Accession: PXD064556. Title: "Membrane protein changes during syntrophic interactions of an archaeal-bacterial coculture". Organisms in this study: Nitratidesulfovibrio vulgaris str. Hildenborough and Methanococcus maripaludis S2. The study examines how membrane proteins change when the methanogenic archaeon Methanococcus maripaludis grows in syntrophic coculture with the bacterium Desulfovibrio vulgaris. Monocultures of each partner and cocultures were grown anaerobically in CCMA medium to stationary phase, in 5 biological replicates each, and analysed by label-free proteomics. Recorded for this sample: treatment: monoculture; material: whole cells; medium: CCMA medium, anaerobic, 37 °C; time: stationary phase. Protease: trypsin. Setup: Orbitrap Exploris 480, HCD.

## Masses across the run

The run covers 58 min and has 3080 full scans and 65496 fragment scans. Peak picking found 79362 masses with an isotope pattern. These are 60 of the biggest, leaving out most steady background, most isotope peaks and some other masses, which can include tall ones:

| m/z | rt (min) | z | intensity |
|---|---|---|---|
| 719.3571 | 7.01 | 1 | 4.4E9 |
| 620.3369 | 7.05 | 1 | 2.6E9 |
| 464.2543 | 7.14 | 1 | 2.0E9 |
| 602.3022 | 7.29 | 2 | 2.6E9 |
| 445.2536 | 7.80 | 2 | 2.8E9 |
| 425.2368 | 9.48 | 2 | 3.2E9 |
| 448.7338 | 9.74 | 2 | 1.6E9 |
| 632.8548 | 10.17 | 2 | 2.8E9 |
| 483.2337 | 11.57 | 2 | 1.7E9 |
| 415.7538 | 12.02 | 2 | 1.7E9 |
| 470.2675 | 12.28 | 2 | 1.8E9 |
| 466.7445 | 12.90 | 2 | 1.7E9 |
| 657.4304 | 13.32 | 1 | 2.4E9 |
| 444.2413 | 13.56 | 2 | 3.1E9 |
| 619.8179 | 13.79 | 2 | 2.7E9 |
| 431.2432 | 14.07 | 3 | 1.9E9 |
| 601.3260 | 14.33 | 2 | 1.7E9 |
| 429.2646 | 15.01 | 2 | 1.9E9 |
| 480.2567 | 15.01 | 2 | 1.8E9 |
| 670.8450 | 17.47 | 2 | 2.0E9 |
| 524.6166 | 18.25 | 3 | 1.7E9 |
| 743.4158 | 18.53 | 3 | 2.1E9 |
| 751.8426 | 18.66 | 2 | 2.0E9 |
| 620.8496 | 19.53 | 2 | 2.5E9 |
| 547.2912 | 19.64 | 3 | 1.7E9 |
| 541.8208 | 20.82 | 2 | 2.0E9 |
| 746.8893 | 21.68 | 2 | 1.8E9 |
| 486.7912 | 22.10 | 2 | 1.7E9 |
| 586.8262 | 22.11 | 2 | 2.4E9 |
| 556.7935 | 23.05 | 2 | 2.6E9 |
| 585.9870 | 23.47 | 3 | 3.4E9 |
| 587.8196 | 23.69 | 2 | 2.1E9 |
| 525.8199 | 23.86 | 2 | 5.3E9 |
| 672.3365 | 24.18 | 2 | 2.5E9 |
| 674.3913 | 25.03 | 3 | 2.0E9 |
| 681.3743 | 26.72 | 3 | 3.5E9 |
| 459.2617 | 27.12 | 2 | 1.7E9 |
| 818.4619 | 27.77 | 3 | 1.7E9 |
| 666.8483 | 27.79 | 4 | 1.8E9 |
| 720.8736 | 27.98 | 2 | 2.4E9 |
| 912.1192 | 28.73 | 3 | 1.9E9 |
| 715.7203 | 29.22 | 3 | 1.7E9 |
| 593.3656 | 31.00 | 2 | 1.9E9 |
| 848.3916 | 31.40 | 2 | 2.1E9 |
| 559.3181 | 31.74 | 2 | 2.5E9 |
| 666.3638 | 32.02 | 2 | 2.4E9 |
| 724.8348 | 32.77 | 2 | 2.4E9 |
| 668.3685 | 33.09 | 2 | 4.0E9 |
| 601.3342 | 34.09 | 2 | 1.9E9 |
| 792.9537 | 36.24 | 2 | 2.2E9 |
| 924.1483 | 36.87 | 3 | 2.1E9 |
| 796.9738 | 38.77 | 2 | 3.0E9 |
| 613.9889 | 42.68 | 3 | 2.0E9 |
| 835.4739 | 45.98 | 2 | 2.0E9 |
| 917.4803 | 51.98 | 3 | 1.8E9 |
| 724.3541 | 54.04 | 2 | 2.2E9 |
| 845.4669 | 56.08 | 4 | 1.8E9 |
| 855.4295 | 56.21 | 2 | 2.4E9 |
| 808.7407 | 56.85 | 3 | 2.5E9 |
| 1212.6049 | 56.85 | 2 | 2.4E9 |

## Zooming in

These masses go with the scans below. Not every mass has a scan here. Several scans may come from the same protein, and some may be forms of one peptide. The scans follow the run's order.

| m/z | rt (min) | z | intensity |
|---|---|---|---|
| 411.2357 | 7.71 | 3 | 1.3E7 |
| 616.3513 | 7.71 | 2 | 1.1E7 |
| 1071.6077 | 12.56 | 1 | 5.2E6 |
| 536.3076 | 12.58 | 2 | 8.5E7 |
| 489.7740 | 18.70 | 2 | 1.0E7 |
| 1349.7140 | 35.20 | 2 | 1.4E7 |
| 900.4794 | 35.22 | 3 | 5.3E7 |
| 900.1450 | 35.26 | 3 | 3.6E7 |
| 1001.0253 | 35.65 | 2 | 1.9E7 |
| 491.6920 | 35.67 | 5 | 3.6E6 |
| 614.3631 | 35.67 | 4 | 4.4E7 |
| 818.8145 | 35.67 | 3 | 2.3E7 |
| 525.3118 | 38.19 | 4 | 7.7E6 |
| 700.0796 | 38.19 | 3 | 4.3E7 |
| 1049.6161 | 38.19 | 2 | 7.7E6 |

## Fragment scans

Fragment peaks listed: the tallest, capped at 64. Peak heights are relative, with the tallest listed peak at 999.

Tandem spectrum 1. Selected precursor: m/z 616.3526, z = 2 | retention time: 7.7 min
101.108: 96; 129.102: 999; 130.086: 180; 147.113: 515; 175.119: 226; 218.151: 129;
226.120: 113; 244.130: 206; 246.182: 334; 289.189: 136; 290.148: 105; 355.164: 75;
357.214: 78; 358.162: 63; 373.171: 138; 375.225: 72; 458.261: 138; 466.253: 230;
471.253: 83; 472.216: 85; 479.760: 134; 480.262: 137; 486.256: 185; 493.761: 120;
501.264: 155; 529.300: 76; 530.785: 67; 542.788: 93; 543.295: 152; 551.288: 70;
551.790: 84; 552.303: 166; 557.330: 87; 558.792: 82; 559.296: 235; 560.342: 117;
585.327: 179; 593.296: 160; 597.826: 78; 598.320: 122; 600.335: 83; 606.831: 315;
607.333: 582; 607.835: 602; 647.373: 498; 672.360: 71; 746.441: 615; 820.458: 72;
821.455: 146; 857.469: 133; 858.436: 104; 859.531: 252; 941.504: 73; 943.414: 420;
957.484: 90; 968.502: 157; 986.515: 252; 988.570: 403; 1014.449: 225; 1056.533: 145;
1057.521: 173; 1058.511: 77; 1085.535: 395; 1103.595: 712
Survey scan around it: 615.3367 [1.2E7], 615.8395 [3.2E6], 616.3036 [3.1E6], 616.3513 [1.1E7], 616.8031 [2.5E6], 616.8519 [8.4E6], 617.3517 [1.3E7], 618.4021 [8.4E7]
Interpretation: KDEIVSGKEVK
Reliability: high, 99%
Other candidates: nothing close
Protein: Phosphoribosylformylglycinamidine cyclo-ligase (purM, Q6LXU3)
Annotation:
101.108: a1
129.102: y1-H2O
130.086: y1-NH3
147.113: y1
226.120: b2-H2O
244.130: b2
246.182: y2
355.164: b3-H2O
357.214: y3-H2O
358.162: internal DEI
373.171: b3
375.225: y3
458.261: a4
486.256: b4
493.761: b9^2+
543.295: b10^2+
552.303: y10^2+
557.330: a5
560.342: y5
585.327: b5
607.835: parent-NH3^2+
647.373: y6
672.360: b6
746.441: y7
857.469: b8
859.531: y8
968.502: b9-H2O
986.515: b9
988.570: y9
1103.595: y10

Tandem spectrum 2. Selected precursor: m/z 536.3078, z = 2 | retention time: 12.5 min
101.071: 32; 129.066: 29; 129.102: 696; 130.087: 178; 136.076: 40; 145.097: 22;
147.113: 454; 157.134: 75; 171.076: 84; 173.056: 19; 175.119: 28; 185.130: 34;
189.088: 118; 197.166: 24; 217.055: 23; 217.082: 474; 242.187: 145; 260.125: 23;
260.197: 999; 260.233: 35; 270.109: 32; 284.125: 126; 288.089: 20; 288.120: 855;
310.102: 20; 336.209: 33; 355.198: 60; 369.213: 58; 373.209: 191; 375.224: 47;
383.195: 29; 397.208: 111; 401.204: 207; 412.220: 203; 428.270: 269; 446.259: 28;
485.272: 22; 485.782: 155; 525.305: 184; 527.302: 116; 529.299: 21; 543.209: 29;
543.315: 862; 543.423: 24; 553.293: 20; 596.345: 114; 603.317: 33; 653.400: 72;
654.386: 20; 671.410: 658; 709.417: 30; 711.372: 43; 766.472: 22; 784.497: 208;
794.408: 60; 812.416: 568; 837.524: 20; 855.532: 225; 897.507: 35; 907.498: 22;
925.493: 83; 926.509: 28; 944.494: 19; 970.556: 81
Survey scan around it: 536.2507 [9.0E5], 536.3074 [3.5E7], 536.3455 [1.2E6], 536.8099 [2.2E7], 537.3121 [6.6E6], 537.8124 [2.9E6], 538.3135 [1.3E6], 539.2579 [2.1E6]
Interpretation: TDAIKPADLK
Reliability: high, 99%
Other candidates: nothing close
Protein: Phosphoribosylformylglycinamidine cyclo-ligase (purM, Q6LXU3)
Annotation:
129.102: y1-H2O
130.087: y1-NH3
147.113: y1
157.134: internal AI-CO
185.130: internal AI
189.088: a2
217.082: b2
242.187: y2-H2O
260.125: a3
260.197: y2
270.109: b3-H2O
284.125: internal PAD
288.120: b3
336.209: y6^2+
373.209: a4
375.224: y3
383.195: b4-H2O
397.208: internal PADL
401.204: b4
412.220: internal KPAD
428.270: y8^2+
446.259: y4
485.782: y9^2+
525.305: y5-H2O
527.302: parent-H2O^2+
529.299: b5
543.315: y5
653.400: y6-H2O
654.386: y6-NH3
671.410: y6
784.497: y7
794.408: b8-H2O
812.416: b8
837.524: y8-H2O
855.532: y8
897.507: a9
907.498: b9-H2O
925.493: b9
970.556: y9

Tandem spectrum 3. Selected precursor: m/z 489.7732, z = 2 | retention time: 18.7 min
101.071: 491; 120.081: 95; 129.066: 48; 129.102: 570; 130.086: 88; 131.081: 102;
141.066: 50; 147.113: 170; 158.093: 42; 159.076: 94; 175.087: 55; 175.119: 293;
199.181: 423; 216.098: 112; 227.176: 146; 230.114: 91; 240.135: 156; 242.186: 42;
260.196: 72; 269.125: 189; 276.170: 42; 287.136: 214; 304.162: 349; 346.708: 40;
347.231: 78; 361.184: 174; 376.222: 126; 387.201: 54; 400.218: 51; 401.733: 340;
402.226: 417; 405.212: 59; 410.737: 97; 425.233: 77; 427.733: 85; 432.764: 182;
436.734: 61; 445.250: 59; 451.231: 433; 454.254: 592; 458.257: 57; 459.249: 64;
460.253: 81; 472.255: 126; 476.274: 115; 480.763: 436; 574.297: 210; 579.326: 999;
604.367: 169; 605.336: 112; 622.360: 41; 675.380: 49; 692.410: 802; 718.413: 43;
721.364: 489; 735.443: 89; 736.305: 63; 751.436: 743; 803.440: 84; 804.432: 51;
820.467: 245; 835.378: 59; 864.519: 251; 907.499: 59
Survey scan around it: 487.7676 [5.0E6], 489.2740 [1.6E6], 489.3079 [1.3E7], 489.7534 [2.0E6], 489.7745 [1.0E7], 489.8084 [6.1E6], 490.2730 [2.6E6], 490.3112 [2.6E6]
Interpretation: ASQIKFER
Reliability: high, 99%
Other candidates: nothing close
Protein: Phosphoribosylformylglycinamidine cyclo-ligase (purM, Q6LXU3)
Annotation:
101.071: Q immonium
120.081: F immonium
131.081: a2
141.066: b2-H2O
158.093: y1-NH3
159.076: b2
175.119: y1
216.098: internal SQ
242.186: internal IK
269.125: b3-H2O
276.170: internal KF
287.136: b3
304.162: y2
346.708: y5^2+
387.201: internal KFE-H2O
400.218: b4
401.733: y6-H2O^2+
402.226: y6-NH3^2+
405.212: internal KFE
410.737: y6^2+
445.250: y7-H2O^2+
451.231: y3
454.254: y7^2+
480.763: parent-H2O^2+
579.326: y4
675.380: b6
692.410: y5
803.440: y6-NH3
804.432: b7
820.467: y6
907.499: y7

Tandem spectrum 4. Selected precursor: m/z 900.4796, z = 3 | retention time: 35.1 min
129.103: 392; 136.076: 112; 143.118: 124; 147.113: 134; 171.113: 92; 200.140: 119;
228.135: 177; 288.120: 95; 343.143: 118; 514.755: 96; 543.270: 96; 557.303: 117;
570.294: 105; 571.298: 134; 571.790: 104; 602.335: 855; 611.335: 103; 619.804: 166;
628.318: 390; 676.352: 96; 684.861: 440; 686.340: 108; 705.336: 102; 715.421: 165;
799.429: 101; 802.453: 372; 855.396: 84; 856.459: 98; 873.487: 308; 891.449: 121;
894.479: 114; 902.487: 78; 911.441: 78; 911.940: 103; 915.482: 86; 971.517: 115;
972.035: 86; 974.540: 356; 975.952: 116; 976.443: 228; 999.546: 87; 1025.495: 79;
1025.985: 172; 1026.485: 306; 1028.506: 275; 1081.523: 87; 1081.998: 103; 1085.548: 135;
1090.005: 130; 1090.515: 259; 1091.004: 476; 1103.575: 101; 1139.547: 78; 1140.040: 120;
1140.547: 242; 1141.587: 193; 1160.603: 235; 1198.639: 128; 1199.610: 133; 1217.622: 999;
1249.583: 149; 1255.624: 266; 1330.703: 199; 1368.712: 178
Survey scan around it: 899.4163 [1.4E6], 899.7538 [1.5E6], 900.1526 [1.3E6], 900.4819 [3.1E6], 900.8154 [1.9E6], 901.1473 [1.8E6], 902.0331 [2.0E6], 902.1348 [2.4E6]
Interpretation: GLNDGIKESNINLIGGETASLPNMIK with an M+1 precursor
Reliability: high, 99%
Other candidates: nothing close
Protein: Phosphoribosylformylglycinamidine cyclo-ligase (purM, Q6LXU3)
Annotation:
129.103: y1-H2O
143.118: a2
147.113: y1
171.113: b2
200.140: internal LN-CO
228.135: internal LN
288.120: internal GET
343.143: internal PNM
514.755: b10^2+
570.294: b6
571.298: b11^2+
602.335: y5
619.804: b12-NH3^2+
628.318: b12^2+
676.352: b13-NH3^2+
684.861: b13^2+
715.421: y6
802.453: y7
856.459: y8-NH3
873.487: y8
974.540: y9
1028.506: b10
1103.575: y10
1141.587: b11
1160.603: y11
1198.639: y23-H2O^2+
1199.610: y12-H2O
1217.622: y12
1255.624: b12
1330.703: y13
1368.712: b13

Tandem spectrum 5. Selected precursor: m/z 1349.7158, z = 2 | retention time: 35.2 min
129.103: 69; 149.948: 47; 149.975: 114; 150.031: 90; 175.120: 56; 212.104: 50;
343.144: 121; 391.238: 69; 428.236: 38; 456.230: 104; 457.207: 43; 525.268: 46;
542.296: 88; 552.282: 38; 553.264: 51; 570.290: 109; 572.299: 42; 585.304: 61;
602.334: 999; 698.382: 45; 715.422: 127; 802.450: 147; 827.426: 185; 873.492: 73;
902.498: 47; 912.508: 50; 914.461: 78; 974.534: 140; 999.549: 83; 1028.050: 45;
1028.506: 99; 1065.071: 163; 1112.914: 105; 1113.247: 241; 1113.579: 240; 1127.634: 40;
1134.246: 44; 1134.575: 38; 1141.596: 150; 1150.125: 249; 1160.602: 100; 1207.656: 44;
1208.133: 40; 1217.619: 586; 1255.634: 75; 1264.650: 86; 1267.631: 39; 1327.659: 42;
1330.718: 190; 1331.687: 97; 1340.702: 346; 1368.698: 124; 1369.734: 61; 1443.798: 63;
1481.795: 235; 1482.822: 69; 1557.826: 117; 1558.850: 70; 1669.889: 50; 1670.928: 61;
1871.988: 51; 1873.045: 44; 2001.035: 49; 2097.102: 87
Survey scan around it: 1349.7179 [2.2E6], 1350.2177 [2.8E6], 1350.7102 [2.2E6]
Interpretation: GLNDGIKESNINLIGGETASLPNMIK
Reliability: high, 99%
Other candidates: nothing close
Protein: Phosphoribosylformylglycinamidine cyclo-ligase (purM, Q6LXU3)
Annotation:
129.103: y1-H2O
212.104: internal PN
343.144: internal PNM
391.238: y3
456.230: internal LPNM
457.207: b5
542.296: a6
552.282: b6-H2O
553.264: b6-NH3
570.290: b6
585.304: y5-NH3
602.334: y5
698.382: b7
715.422: y6
802.450: y7
827.426: b8
873.492: y8
914.461: b9
974.534: y9
1028.506: b10
1065.071: y20^2+
1141.596: b11
1150.125: y22^2+
1160.602: y11
1207.656: y23^2+
1217.619: y12
1255.634: b12
1264.650: y24^2+
1267.631: b25-H2O^2+
1330.718: y13
1340.702: parent-H2O^2+
1368.698: b13
1443.798: y14
1481.795: b14
1557.826: y15
1670.928: y16
1871.988: y18
2001.035: y19
2097.102: b21

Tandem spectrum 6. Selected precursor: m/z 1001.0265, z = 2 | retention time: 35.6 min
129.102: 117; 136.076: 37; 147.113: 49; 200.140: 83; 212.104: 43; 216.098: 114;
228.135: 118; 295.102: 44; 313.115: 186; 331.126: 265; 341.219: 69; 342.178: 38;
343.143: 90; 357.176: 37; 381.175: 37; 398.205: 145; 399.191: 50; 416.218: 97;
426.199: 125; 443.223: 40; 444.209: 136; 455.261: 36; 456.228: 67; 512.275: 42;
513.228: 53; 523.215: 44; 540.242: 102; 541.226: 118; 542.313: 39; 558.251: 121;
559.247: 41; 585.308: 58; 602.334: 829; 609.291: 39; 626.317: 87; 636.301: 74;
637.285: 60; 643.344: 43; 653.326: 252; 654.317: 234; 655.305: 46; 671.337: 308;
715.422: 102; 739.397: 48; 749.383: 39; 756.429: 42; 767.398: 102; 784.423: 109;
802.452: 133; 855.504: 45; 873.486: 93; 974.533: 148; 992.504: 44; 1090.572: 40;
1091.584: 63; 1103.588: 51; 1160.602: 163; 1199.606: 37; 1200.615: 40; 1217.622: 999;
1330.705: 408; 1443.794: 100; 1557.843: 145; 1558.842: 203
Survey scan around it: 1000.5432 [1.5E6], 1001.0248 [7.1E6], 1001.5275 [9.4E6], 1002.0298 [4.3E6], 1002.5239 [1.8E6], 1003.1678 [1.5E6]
Relative to scan 5, the neutral mass is about 697.38 Da lighter. Shared peaks include scan 5's y7, y8, y9, y11, y12, y13, y14 and y15. Shifted by that mass: scan 5's b10 to 331.126 (b3 here), b11 to 444.209 (b4 here), b12 to 558.251 (b5 here), b14 to 784.423 (b7 here).
Interpretation: ESNINLIGGETASLPNMIK
Reliability: high, 99%
Other candidates: nothing close
Protein: Phosphoribosylformylglycinamidine cyclo-ligase (purM, Q6LXU3)
Annotation:
129.102: y1-H2O
147.113: y1
200.140: internal NI-CO
212.104: internal PN
228.135: internal NI
313.115: b3-H2O
331.126: b3
341.219: internal INL
342.178: internal NIN
343.143: internal PNM
357.176: internal IGGE
416.218: a4
426.199: b4-H2O
444.209: b4
455.261: internal NINL
456.228: internal LPNM
540.242: b5-H2O
541.226: b5-NH3
558.251: b5
585.308: y5-NH3
602.334: y5
643.344: a6
653.326: b6-H2O
654.317: b6-NH3
671.337: b6
715.422: y6
756.429: a7
767.398: b7-NH3
784.423: b7
802.452: y7
873.486: y8
974.533: y9
992.504: parent-NH3^2+
1103.588: y10
1160.602: y11
1217.622: y12
1330.705: y13
1443.794: y14
1557.843: y15
1558.842: y15 isotope

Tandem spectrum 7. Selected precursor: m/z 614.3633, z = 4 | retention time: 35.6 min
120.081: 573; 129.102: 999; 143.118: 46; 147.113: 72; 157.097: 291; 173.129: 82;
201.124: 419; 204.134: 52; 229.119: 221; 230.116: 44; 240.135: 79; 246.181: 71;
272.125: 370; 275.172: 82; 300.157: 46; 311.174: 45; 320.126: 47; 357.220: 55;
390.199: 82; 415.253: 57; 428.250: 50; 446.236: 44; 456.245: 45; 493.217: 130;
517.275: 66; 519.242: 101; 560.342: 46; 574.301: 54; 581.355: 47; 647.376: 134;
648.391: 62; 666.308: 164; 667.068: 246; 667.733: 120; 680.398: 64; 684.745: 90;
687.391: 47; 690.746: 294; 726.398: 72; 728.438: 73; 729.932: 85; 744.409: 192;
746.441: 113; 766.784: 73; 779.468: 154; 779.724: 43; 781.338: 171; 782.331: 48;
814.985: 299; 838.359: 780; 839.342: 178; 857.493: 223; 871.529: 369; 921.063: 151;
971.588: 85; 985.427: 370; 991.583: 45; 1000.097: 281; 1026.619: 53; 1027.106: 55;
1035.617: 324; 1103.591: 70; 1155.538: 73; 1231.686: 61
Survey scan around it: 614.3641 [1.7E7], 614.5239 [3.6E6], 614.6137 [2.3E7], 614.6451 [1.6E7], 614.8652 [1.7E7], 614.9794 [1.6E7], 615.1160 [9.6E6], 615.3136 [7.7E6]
Against scan 1, the neutral mass is about 1222.73 Da heavier. Shared peaks include scan 1's y1, y2, y5, y6, y7 and y10.
Interpretation: GVDLAGTVLAVVKKDEIVSGKEVK
Reliability: high, 99%
Other candidates: nothing close
Protein: Phosphoribosylformylglycinamidine cyclo-ligase (purM, Q6LXU3)
Annotation:
129.102: a2
147.113: y1
157.097: b2
173.129: internal TV-CO
201.124: internal TV
229.119: internal DL
230.116: internal AGT
246.181: y2
272.125: b3
300.157: internal DLA
428.250: a5
456.245: b5
560.342: y5
581.355: y16^3+
647.376: y6
667.068: y19^3+
680.398: y12^2+
690.746: y20^3+
728.438: y21^3+
729.932: y13^2+
746.441: y7
766.784: y22^3+
779.468: y14^2+
814.985: y15^2+
871.529: y16^2+
921.063: y17^2+
971.588: y18^2+
991.583: y19-NH3^2+
1000.097: y19^2+
1026.619: y20-H2O^2+
1027.106: y20-NH3^2+
1035.617: y20^2+
1103.591: y10
1231.686: y11
Probable second peptide in the scan: MKNVTIGLFGDFEDAGK (3+), giving y2 204.134, y3 275.172, y4 390.199, y5 519.242, b5 574.301, y6 666.308, b6 687.391, b7 744.409, y7 781.338, y8 838.359, b8 857.493, y9 985.427, y11 1155.538

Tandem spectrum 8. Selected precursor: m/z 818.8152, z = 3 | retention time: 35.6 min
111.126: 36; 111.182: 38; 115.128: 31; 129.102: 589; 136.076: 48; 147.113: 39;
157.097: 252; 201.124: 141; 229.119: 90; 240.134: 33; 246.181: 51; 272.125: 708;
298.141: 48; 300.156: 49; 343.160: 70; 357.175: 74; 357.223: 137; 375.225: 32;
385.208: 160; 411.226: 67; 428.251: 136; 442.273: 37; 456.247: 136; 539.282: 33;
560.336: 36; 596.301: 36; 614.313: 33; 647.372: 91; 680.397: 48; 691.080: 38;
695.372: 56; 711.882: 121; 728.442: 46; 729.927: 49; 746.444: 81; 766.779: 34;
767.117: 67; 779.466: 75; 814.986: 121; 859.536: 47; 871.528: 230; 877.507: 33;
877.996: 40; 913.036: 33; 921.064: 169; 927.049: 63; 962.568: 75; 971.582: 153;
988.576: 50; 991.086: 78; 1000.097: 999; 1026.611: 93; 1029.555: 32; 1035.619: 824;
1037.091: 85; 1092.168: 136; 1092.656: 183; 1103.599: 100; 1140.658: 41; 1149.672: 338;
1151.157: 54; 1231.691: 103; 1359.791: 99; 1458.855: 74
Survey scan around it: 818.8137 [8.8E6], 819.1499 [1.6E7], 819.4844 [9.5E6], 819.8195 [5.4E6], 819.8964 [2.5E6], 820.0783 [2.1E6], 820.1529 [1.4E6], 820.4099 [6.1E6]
The same neutral mass as scan 7, in a different charge state and at about the same time. Shared peaks include scan 7's y14^2+, y15^2+, y16^2+, y17^2+, y18^2+, y19^2+, y20^2+ and y22^3+.
Interpretation: GVDLAGTVLAVVKKDEIVSGKEVK
Reliability: high, 99%
Other candidates: nothing close
Protein: Phosphoribosylformylglycinamidine cyclo-ligase (purM, Q6LXU3)
Annotation:
129.102: a2
147.113: y1
157.097: b2
201.124: internal TV
229.119: internal DL
246.181: y2
272.125: b3
300.156: internal DLA
375.225: y3
385.208: b4
428.251: a5
456.247: b5
560.336: y5
596.301: b7-H2O
614.313: b7
647.372: y6
680.397: y12^2+
695.372: b8-H2O
728.442: y7-H2O
729.927: y13^2+
746.444: y7
766.779: y22^3+
767.117: y22^3+ isotope
779.466: y14^2+
814.986: y15^2+
859.536: y8
871.528: y16^2+
921.064: y17^2+
962.568: y18-H2O^2+
971.582: y18^2+
988.576: y9
991.086: y19-H2O^2+
1000.097: y19^2+
1026.611: y20-H2O^2+
1035.619: y20^2+
1092.168: y21^2+
1103.599: y10
1140.658: y22-H2O^2+
1149.672: y22^2+
1231.691: y11
1359.791: y12
1458.855: y13

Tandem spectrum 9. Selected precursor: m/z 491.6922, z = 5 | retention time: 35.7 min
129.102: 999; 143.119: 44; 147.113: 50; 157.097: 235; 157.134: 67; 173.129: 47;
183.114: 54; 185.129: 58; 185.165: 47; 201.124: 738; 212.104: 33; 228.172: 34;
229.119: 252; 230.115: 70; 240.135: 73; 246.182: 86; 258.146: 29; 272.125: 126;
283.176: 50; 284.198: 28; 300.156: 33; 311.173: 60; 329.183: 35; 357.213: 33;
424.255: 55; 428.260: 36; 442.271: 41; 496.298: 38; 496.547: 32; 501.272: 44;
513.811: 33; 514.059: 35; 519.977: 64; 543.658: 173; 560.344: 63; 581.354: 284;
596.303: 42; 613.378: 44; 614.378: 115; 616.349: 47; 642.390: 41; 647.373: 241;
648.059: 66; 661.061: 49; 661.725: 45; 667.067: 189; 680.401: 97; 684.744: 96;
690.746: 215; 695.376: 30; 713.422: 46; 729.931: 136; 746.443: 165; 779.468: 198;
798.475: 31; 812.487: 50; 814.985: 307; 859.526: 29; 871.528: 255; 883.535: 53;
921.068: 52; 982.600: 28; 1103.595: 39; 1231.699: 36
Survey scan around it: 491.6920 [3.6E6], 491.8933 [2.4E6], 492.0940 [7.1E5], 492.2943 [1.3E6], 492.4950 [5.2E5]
The same neutral mass as scan 7, at another charge and at about the same time. Shared peaks include that scan's y13^2+, y14^2+, y15^2+, y16^2+, y16^3+, y17^2+, y19^3+ and y20^3+.
Interpretation: GVDLAGTVLAVVKKDEIVSGKEVK
Reliability: high, 99%
Other candidates: nothing close
Protein: Phosphoribosylformylglycinamidine cyclo-ligase (purM, Q6LXU3)
Annotation:
129.102: a2
147.113: y1
157.097: b2
157.134: internal LA-CO
173.129: internal TV-CO
183.114: internal TV-H2O
185.129: internal LA
201.124: internal TV
212.104: internal AGT-H2O
228.172: y2-H2O
229.119: internal DL
230.115: internal AGT
240.135: internal KE-H2O
246.182: y2
258.146: internal KE
272.125: b3
284.198: internal VLA
300.156: internal DLA
329.183: internal AGTV
357.213: y3-H2O
501.272: internal KKDE
519.977: y14^3+
543.658: y15^3+
560.344: y5
581.354: y16^3+
596.303: b7-H2O
614.378: y17^3+
616.349: y11^2+
647.373: y6
648.059: y18^3+
667.067: y19^3+
680.401: y12^2+
690.746: y20^3+
695.376: b8-H2O
729.931: y13^2+
746.443: y7
779.468: y14^2+
814.985: y15^2+
859.526: y8
871.528: y16^2+
921.068: y17^2+
1103.595: y10
1231.699: y11

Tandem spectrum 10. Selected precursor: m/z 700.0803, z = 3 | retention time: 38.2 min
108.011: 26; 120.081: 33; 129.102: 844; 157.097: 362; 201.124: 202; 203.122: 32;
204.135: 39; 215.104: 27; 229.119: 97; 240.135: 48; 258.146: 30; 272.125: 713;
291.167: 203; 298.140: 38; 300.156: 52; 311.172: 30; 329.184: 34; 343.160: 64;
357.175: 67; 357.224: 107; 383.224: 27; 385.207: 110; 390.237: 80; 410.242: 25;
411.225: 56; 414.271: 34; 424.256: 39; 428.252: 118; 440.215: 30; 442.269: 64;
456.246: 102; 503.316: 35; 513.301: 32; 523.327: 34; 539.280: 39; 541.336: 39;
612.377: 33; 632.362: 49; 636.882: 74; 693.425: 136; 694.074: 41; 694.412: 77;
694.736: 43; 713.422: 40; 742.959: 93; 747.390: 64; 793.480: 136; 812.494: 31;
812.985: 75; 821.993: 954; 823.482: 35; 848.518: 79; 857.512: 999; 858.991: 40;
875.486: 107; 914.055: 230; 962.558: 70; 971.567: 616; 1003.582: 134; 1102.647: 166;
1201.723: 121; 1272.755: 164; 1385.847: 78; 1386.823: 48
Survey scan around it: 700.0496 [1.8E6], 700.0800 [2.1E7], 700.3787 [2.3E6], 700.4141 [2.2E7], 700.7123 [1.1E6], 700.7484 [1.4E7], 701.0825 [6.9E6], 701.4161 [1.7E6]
Compared with scan 8, this peptide measures about 356.20 Da lighter. The peaks in common include scan 8's b2, b3, b4 and b5. Moved by the same mass: scan 8's y5 to 204.135 (y2 here), y6 to 291.167 (y3 here), y7 to 390.237 (y4 here), y9 to 632.362 (y6 here), y10 to 747.390 (y7 here).
Interpretation: GVDLAGTVLAVVKKDEIVSGK
Reliability: high, 99%
Other candidates: nothing close
Protein: Phosphoribosylformylglycinamidine cyclo-ligase (purM, Q6LXU3)
Annotation:
129.102: a2
157.097: b2
201.124: internal TV
204.135: y2
215.104: internal VD
229.119: internal DL
240.135: internal GTV-H2O
258.146: internal GTV
272.125: b3
291.167: y3
300.156: internal DLA
329.184: internal AGTV
357.175: internal DLAG
385.207: b4
390.237: y4
428.252: a5
456.246: b5
503.316: y5
612.377: b13^2+
632.362: y6
636.882: y12^2+
693.425: y13^2+
694.074: parent-H2O^3+
694.412: parent-H2O^3+ isotope
742.959: y14^2+
747.390: y7
793.480: y15^2+
812.985: y16-H2O^2+
821.993: y16^2+
857.512: y17^2+
875.486: y8
914.055: y18^2+
962.558: y19-H2O^2+
971.567: y19^2+
1003.582: y9
1102.647: y10
1201.723: y11
1272.755: y12
1385.847: y13

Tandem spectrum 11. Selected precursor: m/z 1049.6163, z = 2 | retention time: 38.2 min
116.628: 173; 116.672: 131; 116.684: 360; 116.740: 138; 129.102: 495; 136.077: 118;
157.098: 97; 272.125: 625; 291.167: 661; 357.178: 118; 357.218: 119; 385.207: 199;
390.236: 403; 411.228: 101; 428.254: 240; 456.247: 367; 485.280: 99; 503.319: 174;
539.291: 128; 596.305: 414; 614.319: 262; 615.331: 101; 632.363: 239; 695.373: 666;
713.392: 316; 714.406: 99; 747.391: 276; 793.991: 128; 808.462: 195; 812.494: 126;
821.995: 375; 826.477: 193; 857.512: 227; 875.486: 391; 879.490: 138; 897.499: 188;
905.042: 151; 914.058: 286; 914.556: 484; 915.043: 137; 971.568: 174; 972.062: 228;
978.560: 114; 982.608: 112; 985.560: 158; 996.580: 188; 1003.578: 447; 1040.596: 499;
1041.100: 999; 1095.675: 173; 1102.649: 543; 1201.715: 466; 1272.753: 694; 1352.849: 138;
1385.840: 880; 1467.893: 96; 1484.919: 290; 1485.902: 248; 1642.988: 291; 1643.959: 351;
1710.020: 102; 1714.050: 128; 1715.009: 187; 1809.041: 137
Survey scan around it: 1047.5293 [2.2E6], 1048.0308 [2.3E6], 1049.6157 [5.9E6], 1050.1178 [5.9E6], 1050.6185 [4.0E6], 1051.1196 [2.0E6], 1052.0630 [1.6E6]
Same neutral mass as scan 10, at another charge and at about the same time. Recurring here: scan 10's y10, y11, y12, y13, y16^2+, y17^2+, y18^2+ and y19^2+.
Interpretation: GVDLAGTVLAVVKKDEIVSGK
Reliability: high, 99%
Other candidates: nothing close
Protein: Phosphoribosylformylglycinamidine cyclo-ligase (purM, Q6LXU3)
Annotation:
129.102: a2
157.098: b2
272.125: b3
291.167: y3
357.178: internal DLAG
385.207: b4
390.236: y4
428.254: a5
456.247: b5
503.319: y5
596.305: b7-H2O
614.319: b7
615.331: y6-NH3
632.363: y6
695.373: b8-H2O
713.392: b8
747.391: y7
808.462: b9-H2O
821.995: y16^2+
826.477: b9
857.512: y17^2+
875.486: y8
879.490: b10-H2O
897.499: b10
905.042: y18-H2O^2+
914.058: y18^2+
914.556: y18^2+ isotope
971.568: y19^2+
972.062: y19^2+ isotope
978.560: b11-H2O
985.560: y9-H2O
996.580: b11
1003.578: y9
1040.596: parent-H2O^2+
1041.100: parent-NH3^2+
1102.649: y10
1201.715: y11
1272.753: y12
1385.840: y13
1467.893: y14-NH3
1484.919: y14
1642.988: y16

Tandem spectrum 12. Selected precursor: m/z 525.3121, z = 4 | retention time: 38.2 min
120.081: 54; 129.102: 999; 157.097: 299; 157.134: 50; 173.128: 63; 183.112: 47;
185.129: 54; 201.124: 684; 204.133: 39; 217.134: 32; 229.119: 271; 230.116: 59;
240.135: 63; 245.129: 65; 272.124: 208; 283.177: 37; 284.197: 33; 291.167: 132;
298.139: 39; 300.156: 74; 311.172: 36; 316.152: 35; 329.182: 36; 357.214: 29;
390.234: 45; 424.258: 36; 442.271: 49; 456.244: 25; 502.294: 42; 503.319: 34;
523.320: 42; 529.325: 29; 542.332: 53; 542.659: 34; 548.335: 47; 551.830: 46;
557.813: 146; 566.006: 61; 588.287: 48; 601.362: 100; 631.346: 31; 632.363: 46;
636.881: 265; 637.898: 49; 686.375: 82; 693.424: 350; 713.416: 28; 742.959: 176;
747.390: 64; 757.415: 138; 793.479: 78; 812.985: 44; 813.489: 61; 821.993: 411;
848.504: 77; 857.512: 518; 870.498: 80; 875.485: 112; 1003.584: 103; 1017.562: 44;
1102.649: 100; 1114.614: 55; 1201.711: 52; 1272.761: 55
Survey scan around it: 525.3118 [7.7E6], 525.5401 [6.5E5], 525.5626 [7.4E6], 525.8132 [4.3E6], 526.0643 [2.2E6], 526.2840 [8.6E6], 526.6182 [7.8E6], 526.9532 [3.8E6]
Same neutral mass as scan 10, in a different charge state and at about the same time. Recurring here: that scan's y11, y12, y12^2+, y13^2+, y14^2+, y15^2+, y16^2+ and y17^2+.
Interpretation: GVDLAGTVLAVVKKDEIVSGK
Reliability: high, 99%
Other candidates: nothing close
Protein: Phosphoribosylformylglycinamidine cyclo-ligase (purM, Q6LXU3)
Annotation:
129.102: a2
157.097: b2
157.134: internal LA-CO
185.129: internal LA
204.133: y2
229.119: internal DL
272.124: b3
284.197: internal VLA
291.167: y3
300.156: internal DLA
329.182: internal AGTV
357.214: internal IVSG
390.234: y4
456.244: b5
502.294: y9^2+
503.319: y5
529.325: y15^3+
548.335: y16^3+
551.830: y10^2+
601.362: y11^2+
632.363: y6
636.881: y12^2+
693.424: y13^2+
742.959: y14^2+
747.390: y7
793.479: y15^2+
812.985: y16-H2O^2+
813.489: y16-H2O^2+ isotope
821.993: y16^2+
848.504: y17-H2O^2+
857.512: y17^2+
875.485: y8
1003.584: y9
1102.649: y10
1201.711: y11
1272.761: y12
Probable second peptide in the scan: LSDFPFIAGFHVAR (3+), giving b2 201.124, b3 316.152, y6 686.375, y7 757.415, y8 870.498, y9 1017.562, y10 1114.614

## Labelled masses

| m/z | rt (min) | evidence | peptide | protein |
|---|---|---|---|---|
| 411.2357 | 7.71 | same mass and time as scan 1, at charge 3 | KDEIVSGKEVK | purM |
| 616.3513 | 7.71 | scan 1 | KDEIVSGKEVK | purM |
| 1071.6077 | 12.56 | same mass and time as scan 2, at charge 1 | TDAIKPADLK | purM |
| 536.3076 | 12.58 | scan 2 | TDAIKPADLK | purM |
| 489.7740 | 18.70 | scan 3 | ASQIKFER | purM |
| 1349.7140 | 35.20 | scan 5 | GLNDGIKESNINLIGGETASLPNMIK | purM |
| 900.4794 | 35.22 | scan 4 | GLNDGIKESNINLIGGETASLPNMIK with an M+1 precursor | purM |
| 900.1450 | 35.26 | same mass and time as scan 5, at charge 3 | GLNDGIKESNINLIGGETASLPNMIK | purM |
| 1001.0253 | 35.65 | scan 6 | ESNINLIGGETASLPNMIK | purM |
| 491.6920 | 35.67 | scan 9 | GVDLAGTVLAVVKKDEIVSGKEVK | purM |
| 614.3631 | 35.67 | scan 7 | GVDLAGTVLAVVKKDEIVSGKEVK | purM |
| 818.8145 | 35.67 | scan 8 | GVDLAGTVLAVVKKDEIVSGKEVK | purM |
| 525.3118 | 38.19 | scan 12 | GVDLAGTVLAVVKKDEIVSGK | purM |
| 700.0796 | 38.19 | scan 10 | GVDLAGTVLAVVKKDEIVSGK | purM |
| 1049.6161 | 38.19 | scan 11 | GVDLAGTVLAVVKKDEIVSGK | purM |

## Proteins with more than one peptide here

- Scans 1, 2, 3, 4, 5, 6, 7, 8, 9, 10, 11 and 12: 7 peptides of Phosphoribosylformylglycinamidine cyclo-ligase (purM, Q6LXU3). These scans cover residues 22-39 and 118-167 of its 349 residues.